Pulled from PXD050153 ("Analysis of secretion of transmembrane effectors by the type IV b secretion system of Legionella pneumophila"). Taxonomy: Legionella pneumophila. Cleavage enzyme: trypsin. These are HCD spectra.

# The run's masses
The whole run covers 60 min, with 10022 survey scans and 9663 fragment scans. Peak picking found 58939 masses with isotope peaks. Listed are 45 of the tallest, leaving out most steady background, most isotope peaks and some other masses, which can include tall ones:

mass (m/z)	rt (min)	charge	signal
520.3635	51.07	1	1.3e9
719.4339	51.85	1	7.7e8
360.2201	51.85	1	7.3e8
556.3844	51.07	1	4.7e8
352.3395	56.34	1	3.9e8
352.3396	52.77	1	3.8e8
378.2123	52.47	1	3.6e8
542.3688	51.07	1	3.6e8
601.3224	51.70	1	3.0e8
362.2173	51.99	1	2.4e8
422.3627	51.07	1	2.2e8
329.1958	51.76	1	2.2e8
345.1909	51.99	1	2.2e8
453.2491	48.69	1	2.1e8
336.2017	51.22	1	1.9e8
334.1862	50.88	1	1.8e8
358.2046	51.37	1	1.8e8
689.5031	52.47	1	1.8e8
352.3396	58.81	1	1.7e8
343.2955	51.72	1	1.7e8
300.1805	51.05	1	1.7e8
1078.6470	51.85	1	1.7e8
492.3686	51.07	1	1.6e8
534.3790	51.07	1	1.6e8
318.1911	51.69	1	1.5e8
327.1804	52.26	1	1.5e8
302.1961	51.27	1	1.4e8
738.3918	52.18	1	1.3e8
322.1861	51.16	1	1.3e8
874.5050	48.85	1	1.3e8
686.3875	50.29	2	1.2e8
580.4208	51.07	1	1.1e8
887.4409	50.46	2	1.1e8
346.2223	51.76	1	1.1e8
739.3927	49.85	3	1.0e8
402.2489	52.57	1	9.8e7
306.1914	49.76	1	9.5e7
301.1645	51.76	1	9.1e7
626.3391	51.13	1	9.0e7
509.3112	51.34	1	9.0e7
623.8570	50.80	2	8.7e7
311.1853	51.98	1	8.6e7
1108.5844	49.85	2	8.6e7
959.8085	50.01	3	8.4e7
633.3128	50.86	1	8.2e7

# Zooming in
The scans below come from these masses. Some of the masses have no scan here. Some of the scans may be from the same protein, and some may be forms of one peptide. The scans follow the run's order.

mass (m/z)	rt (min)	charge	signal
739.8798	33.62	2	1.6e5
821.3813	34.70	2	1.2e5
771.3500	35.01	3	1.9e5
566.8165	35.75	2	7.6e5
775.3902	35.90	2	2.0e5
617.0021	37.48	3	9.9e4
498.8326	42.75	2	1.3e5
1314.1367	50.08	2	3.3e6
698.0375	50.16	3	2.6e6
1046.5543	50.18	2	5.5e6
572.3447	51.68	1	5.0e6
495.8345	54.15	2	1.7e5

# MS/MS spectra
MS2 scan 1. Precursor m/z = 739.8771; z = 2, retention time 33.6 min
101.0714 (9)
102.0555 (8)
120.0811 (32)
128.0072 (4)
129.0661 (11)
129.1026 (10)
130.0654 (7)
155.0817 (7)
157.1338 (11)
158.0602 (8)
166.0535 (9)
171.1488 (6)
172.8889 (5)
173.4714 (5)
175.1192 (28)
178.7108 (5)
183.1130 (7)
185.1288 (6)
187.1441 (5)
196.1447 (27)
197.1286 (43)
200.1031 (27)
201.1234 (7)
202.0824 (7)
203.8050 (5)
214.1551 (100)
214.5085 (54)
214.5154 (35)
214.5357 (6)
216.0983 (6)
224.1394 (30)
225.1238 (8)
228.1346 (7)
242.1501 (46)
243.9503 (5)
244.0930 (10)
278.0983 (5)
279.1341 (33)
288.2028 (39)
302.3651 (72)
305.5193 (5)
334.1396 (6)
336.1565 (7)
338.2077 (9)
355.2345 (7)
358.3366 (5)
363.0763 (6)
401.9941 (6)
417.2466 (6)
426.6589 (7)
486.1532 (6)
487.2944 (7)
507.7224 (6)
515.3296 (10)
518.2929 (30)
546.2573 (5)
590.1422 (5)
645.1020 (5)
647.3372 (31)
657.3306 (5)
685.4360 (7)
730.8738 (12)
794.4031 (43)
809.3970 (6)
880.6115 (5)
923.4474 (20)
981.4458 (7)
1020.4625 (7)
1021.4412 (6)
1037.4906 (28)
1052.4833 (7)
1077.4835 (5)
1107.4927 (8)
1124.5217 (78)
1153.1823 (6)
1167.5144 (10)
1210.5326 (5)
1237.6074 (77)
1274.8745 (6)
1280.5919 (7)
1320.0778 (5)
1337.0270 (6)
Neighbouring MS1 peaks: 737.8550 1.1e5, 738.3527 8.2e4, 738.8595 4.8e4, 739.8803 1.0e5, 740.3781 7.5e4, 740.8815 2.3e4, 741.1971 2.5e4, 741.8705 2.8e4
Assignments:
175.1192  y1+
288.2028  y2+
417.2466  y3+
518.2929  y4+
647.3372  y5+
794.4031  y6+
923.4474  y7+
1037.4906  y8+
1124.5217  y9+
1237.6074  y10+
242.1501  b2+
355.2345  b3+
1020.4625  y8-NH3+
1107.4927  y9-NH3+
224.1394  b2-H2O+
225.1238  b2-NH3+
338.2077  b3-NH3+
101.0714  a1+
214.1551  a2+
730.8738  p-H2O++
183.1130  int. LS-H2O
201.1234  int. LS
202.0824  int. SN
216.0983  int. NE-CO
244.0930  int. NE
102.0555  immonium E
120.0811  immonium F
Peptide matches:
  QILSNEFETEIR (prob. 99%)

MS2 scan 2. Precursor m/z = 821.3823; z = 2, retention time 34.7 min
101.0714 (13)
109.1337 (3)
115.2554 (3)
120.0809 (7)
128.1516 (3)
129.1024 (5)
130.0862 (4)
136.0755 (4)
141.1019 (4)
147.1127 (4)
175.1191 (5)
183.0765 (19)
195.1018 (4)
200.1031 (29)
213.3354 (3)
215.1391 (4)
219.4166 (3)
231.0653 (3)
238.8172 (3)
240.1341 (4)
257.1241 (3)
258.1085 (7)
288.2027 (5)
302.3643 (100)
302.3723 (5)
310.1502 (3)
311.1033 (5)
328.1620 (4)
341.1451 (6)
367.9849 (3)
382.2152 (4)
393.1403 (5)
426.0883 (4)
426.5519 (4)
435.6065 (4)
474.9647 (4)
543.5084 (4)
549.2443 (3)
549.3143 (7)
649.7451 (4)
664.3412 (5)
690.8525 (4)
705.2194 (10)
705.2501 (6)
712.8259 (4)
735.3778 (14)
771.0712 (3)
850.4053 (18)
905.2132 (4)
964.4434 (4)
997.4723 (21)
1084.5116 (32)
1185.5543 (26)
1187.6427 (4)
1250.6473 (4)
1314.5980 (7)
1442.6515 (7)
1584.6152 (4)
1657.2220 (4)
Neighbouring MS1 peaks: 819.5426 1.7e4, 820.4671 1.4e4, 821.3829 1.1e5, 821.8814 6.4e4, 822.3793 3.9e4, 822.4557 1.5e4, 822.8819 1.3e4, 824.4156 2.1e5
Assignments:
175.1191  y1+
288.2027  y2+
549.3143  y4+
664.3412  y5+
735.3778  y6+
850.4053  y7+
997.4723  y8+
1084.5116  y9+
1185.5543  y10+
1314.5980  y11+
1442.6515  y12+
200.1031  b2+
328.1620  b3+
712.8259  y12-H2O++
183.0765  b2-NH3+
310.1502  b3-H2O+
257.1241  int. QQ
258.1085  int. QE
101.0714  immonium Q
120.0809  immonium F
Peptide matches:
  AQQETSFDADNFLR (prob. 99%)

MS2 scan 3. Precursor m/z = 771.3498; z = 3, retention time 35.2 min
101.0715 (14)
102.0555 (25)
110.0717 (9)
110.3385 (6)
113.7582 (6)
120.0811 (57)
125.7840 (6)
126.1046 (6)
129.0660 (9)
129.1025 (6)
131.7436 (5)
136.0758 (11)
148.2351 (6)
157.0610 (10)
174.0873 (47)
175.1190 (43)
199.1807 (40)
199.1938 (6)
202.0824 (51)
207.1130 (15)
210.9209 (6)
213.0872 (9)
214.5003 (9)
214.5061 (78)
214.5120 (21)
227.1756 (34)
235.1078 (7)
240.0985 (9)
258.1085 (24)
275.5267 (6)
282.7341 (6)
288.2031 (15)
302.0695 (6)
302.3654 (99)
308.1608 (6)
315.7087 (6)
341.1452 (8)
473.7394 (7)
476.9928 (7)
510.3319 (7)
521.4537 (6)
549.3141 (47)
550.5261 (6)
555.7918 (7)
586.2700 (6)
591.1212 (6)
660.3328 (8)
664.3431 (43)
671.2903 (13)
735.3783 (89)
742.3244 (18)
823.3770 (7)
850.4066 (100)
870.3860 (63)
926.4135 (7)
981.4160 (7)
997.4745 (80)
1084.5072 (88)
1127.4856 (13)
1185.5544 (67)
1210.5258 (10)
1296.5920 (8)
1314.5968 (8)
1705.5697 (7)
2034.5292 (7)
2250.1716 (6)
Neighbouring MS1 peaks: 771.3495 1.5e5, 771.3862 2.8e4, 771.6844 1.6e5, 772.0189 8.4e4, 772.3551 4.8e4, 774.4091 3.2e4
Relative to scan 2, the neutral mass is about 670.28 Da heavier. Recurring here: that scan's y4+, y5+, y6+, y7+, y8+, y9+, y10+ and y11+. Moved by the same mass: that scan's b2+ to 870.3860 (b9+ here).
Assignments:
175.1190  y1+
288.2031  y2+
549.3141  y4+
664.3431  y5+
735.3783  y6+
850.4066  y7+
997.4745  y8+
1084.5072  y9+
1185.5544  y10+
1314.5968  y11+
202.0824  b2+
671.2903  b7+
742.3244  b8+
870.3860  b9+
1127.4856  b11+
1296.5920  y11-H2O+
981.4160  b10-NH3+
1210.5258  b12-H2O+
174.0873  a2+
129.0660  int. GA
207.1130  int. SF-CO
235.1078  int. SF
240.0985  int. QE-H2O
258.1085  int. QE
101.0715  immonium Q
102.0555  immonium E
110.0717  immonium H
120.0811  immonium F
Peptide matches:
  NSGGAHFAQQETSFDADNFLR (prob. 99%)

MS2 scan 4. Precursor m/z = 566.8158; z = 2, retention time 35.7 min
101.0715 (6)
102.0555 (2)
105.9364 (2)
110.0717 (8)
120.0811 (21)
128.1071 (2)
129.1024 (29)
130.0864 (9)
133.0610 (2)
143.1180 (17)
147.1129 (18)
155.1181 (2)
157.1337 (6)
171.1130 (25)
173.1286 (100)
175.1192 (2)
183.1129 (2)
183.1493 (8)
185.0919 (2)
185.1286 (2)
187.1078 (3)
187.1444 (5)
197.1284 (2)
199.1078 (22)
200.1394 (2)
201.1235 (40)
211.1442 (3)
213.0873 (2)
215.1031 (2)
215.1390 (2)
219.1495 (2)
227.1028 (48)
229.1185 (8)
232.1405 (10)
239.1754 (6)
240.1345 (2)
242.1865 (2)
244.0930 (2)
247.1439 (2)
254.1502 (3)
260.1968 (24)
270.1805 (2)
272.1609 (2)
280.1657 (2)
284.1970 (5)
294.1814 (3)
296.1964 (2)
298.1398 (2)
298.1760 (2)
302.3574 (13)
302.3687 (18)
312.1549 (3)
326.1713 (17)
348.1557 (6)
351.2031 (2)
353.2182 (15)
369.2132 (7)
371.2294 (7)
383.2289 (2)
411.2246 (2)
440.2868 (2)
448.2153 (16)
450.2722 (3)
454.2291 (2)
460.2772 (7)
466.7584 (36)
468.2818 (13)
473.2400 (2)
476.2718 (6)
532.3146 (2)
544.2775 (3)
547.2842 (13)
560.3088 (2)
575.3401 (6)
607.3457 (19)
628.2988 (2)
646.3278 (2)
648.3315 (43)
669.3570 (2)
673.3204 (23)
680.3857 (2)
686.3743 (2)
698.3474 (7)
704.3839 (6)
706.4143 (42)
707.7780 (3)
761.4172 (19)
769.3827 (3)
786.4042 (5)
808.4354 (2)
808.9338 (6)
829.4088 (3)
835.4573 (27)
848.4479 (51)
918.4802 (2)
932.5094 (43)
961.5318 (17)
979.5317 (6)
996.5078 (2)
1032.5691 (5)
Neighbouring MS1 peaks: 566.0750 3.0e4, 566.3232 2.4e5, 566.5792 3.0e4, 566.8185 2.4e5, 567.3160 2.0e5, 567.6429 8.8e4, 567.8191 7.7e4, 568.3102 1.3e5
Assignments:
147.1129  y1+
260.1968  y2+
460.2772  y4+
607.3457  y5+
706.4143  y6+
835.4573  y7+
932.5094  y8+
466.7584  y8++
201.1235  b2+
298.1760  b3+
129.1024  y1-H2O+
130.0864  y1-NH3+
242.1865  y2-H2O+
371.2294  y3-H2O+
183.1129  b2-H2O+
280.1657  b3-H2O+
173.1286  a2+
270.1805  a3+
326.1713  int. VPE
348.1557  int. FAE
473.2400  int. PEVF
544.2775  int. PEVFA
673.3204  int. PEVFAE
102.0555  immonium E
120.0811  immonium F
Peptide matches:
  TVPEVFAEIK (prob. 99%)

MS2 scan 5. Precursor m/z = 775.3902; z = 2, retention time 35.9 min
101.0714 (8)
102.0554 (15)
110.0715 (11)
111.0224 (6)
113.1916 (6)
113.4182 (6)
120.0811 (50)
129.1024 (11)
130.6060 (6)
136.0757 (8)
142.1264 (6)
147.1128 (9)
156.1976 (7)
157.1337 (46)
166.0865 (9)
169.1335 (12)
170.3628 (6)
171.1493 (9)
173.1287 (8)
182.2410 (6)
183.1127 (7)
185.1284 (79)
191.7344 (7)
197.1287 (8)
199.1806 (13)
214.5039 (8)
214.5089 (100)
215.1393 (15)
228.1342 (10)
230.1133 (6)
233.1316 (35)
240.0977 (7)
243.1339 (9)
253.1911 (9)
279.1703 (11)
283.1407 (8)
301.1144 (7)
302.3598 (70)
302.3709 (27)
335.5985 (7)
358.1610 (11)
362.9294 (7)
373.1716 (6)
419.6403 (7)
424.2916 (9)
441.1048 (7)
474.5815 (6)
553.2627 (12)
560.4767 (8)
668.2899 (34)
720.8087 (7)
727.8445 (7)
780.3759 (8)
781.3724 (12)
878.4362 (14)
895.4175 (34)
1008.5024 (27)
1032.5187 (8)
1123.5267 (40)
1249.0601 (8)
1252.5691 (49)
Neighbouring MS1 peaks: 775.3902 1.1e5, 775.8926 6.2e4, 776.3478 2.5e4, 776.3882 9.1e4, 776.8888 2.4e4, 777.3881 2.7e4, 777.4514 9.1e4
Assignments:
147.1128  y1+
553.2627  y4+
668.2899  y5+
781.3724  y6+
895.4175  y7+
1008.5024  y8+
1123.5267  y9+
1252.5691  y10+
185.1284  b2+
129.1024  y1-H2O+
373.1716  y3-NH3+
157.1337  a2+
358.1610  int. IED
101.0714  immonium Q
102.0554  immonium E
136.0757  immonium Y
Peptide matches:
  IAIEDLNIDYQDK (prob. 99%)

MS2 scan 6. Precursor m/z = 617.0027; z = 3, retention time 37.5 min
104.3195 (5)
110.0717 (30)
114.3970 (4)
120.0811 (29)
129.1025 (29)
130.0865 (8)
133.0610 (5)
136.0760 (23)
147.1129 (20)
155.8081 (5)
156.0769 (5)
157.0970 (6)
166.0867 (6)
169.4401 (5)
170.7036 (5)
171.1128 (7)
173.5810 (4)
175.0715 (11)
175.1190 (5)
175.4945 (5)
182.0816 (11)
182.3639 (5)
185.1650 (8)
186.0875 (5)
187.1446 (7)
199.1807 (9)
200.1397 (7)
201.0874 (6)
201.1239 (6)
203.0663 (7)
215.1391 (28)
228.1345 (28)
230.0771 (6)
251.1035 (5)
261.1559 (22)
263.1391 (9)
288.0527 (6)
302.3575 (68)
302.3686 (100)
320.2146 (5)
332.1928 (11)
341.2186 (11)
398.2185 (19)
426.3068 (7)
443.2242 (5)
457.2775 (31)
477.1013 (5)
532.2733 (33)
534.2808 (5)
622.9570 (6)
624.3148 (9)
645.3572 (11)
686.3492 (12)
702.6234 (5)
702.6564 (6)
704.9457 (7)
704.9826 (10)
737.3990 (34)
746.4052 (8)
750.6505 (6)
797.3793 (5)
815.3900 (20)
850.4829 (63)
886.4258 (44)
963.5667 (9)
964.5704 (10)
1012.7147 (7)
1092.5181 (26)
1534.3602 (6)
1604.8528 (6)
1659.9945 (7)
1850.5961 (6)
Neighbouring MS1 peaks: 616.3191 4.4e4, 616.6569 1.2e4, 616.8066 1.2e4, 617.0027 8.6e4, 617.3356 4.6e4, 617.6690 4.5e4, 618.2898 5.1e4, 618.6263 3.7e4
Assignments:
147.1129  y1+
457.2775  y4+
686.3492  y6+
815.3900  y7+
886.4258  y8+
398.2185  b3+
624.3148  b5+
737.3990  b6+
850.4829  b7+
963.5667  b8+
129.1025  y1-H2O+
130.0865  y1-NH3+
797.3793  y7-H2O+
110.0717  immonium H
120.0811  immonium F
964.5704  b8+ iso1
Peptide matches:
  FLHPEILIAEDNPVNK (prob. 99%)

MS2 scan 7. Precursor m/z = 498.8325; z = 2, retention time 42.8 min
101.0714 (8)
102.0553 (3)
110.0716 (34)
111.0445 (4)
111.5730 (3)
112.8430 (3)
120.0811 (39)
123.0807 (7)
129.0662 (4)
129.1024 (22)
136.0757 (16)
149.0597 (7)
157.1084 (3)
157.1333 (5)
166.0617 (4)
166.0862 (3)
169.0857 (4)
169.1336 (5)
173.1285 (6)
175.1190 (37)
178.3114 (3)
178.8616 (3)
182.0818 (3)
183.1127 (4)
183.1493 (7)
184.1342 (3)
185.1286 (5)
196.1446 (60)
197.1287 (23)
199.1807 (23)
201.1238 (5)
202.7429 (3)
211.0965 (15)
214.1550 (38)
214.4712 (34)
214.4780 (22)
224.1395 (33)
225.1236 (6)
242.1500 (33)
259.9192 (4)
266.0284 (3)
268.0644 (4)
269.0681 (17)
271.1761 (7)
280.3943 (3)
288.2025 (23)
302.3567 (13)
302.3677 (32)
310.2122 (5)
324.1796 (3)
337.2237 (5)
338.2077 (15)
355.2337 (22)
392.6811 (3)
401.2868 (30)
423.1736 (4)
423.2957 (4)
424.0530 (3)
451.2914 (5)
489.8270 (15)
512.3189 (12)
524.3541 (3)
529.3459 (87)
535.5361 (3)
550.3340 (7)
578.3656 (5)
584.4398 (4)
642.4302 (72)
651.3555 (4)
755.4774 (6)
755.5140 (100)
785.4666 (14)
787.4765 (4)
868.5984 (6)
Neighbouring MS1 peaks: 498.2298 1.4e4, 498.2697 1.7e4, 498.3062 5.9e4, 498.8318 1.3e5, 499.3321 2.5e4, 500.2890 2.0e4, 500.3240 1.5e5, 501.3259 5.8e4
Assignments:
175.1190  y1+
288.2025  y2+
401.2868  y3+
529.3459  y4+
642.4302  y5+
755.5140  y6+
868.5984  y7+
242.1500  b2+
355.2337  b3+
157.1084  y1-H2O+
271.1761  y2-NH3+
512.3189  y4-NH3+
224.1395  b2-H2O+
225.1236  b2-NH3+
337.2237  b3-H2O+
338.2077  b3-NH3+
451.2914  b4-NH3+
578.3656  b5-H2O+
101.0714  a1+
214.1550  a2+
489.8270  p-H2O++
Peptide matches:
  QLLIQILR (prob. 99%)

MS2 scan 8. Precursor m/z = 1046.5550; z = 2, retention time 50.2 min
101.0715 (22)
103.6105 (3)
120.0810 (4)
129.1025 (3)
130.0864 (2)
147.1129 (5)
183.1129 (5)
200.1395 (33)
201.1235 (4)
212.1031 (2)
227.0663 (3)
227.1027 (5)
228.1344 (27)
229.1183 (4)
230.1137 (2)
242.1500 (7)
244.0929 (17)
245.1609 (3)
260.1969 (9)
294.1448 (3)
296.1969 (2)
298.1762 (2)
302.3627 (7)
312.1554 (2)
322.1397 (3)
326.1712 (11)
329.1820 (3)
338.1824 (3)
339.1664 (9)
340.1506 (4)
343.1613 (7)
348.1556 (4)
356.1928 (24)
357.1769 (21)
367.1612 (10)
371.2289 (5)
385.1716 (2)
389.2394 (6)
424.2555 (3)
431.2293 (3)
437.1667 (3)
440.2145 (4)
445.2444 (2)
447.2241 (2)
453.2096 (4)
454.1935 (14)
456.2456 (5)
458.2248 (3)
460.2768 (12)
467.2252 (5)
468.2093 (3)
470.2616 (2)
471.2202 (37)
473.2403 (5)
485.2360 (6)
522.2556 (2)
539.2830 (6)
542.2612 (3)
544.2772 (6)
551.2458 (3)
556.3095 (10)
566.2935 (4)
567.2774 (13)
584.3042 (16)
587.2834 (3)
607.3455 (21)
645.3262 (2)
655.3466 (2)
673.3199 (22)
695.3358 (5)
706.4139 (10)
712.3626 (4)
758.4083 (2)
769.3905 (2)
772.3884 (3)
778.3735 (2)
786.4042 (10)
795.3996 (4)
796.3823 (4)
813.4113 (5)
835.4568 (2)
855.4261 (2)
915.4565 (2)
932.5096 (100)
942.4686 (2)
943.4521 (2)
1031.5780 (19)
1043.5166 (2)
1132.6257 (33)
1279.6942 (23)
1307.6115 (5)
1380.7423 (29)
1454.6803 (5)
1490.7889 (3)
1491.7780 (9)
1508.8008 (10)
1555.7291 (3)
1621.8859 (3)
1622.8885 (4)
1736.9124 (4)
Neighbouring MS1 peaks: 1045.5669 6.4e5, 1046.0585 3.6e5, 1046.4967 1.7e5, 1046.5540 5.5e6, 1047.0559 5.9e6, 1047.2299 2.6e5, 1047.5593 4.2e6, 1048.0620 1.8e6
Relative to scan 4, this peptide measures about 959.48 Da heavier. Shared peaks include that scan's y1+, y2+, y4+, y5+, y6+, y7+ and y8+.
Assignments:
147.1129  y1+
260.1969  y2+
389.2394  y3+
460.2768  y4+
607.3455  y5+
706.4139  y6+
835.4568  y7+
932.5096  y8+
1031.5780  y9+
1132.6257  y10+
1279.6942  y11+
1380.7423  y12+
1508.8008  y13+
1621.8859  y14+
1736.9124  y15+
228.1344  b2+
356.1928  b3+
471.2202  b4+
584.3042  b5+
712.3626  b6+
813.4113  b7+
129.1025  y1-H2O+
130.0864  y1-NH3+
371.2289  y3-H2O+
1490.7889  y13-H2O+
1491.7780  y13-NH3+
338.1824  b3-H2O+
339.1664  b3-NH3+
453.2096  b4-H2O+
454.1935  b4-NH3+
566.2935  b5-H2O+
567.2774  b5-NH3+
695.3358  b6-NH3+
795.3996  b7-H2O+
796.3823  b7-NH3+
942.4686  b8-H2O+
943.4521  b8-NH3+
1043.5166  b9-H2O+
200.1395  a2+
556.3095  a5+
183.1129  int. TV-H2O
201.1235  int. TV
212.1031  int. QT-H2O
227.1027  int. PE
229.1183  int. DL
230.1137  int. QT
242.1500  int. LQ
244.0929  int. QD
298.1762  int. TVP
326.1712  int. VPE
348.1556  int. FAE
357.1769  int. LQD
445.2444  int. FTVP
447.2241  int. EVFA
458.2248  int. DLQT
470.2616  int. LQDL
473.2403  int. PEVF
485.2360  int. QDLQ
544.2772  int. PEVFA
673.3199  int. PEVFAE
101.0715  immonium Q
120.0810  immonium F
1622.8885  y14+ iso1
Peptide matches:
  NLQDLQTFTVPEVFAEIK (prob. 99%)

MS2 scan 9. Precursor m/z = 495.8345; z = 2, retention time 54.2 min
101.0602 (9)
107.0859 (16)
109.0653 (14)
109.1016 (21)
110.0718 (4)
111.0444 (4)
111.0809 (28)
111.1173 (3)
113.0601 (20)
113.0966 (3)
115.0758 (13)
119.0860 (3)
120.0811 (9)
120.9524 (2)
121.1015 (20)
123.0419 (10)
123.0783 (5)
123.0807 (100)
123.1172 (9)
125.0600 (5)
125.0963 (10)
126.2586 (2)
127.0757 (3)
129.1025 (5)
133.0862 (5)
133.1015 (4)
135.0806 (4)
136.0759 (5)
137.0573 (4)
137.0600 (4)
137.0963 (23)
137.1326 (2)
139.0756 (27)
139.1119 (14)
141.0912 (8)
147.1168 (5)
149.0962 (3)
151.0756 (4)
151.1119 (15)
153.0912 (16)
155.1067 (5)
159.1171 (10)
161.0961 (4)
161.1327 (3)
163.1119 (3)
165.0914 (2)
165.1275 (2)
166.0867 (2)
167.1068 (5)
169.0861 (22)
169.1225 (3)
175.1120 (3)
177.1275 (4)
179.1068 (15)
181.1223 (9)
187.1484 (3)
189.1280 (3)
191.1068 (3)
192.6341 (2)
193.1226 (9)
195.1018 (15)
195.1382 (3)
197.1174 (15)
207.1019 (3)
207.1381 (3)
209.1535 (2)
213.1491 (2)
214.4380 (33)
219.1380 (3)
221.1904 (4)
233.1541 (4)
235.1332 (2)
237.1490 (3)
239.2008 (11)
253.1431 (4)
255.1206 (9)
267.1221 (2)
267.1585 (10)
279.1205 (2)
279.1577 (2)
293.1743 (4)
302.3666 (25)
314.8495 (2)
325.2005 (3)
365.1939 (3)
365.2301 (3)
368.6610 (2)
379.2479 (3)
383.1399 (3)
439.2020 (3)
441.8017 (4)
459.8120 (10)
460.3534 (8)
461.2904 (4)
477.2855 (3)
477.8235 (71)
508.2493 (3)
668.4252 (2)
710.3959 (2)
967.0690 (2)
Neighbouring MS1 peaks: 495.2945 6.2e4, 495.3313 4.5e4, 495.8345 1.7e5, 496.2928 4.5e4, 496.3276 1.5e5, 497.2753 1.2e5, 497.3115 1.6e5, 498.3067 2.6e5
Assignments: no ion series assigned
Peptide matches: no confident match

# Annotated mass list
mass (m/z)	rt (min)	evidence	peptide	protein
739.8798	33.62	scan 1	QILSNEFETEIR	histidine kinase (A0A2S6EYP8)
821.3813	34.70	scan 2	AQQETSFDADNFLR	Tim44-like domain-containing protein (A0A128NSE3)
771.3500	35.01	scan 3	NSGGAHFAQQETSFDADNFLR	Tim44-like domain-containing protein (A0A128NSE3)
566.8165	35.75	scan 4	TVPEVFAEIK	Tim44-like domain-containing protein (A0A128NSE3)
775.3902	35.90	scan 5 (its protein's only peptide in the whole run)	IAIEDLNIDYQDK	Magnesium transporter (A0AAN5T1C4) (rests on one peptide)
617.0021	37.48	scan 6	FLHPEILIAEDNPVNK	histidine kinase (A0A2S6EYP8)
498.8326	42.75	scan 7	QLLIQILR	histidine kinase (A0A2S6EYP8)
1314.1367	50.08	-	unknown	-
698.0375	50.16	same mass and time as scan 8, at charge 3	NLQDLQTFTVPEVFAEIK	Tim44-like domain-containing protein (A0A128NSE3)
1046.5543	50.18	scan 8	NLQDLQTFTVPEVFAEIK	Tim44-like domain-containing protein (A0A128NSE3)
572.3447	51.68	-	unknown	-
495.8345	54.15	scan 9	unknown	-

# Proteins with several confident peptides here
- Scans 1, 6 and 7: 3 peptides of histidine kinase (C3928_09640, A0A2S6EYP8). These scans cover residues 220-231, 673-688 and 784-791 of its 910 residues.
- Scans 2, 3, 4 and 8: 4 peptides of Tim44-like domain-containing protein (NCTC12000_02818, A0A128NSE3). These scans cover residues 138-158 and 175-192 of its 270 residues.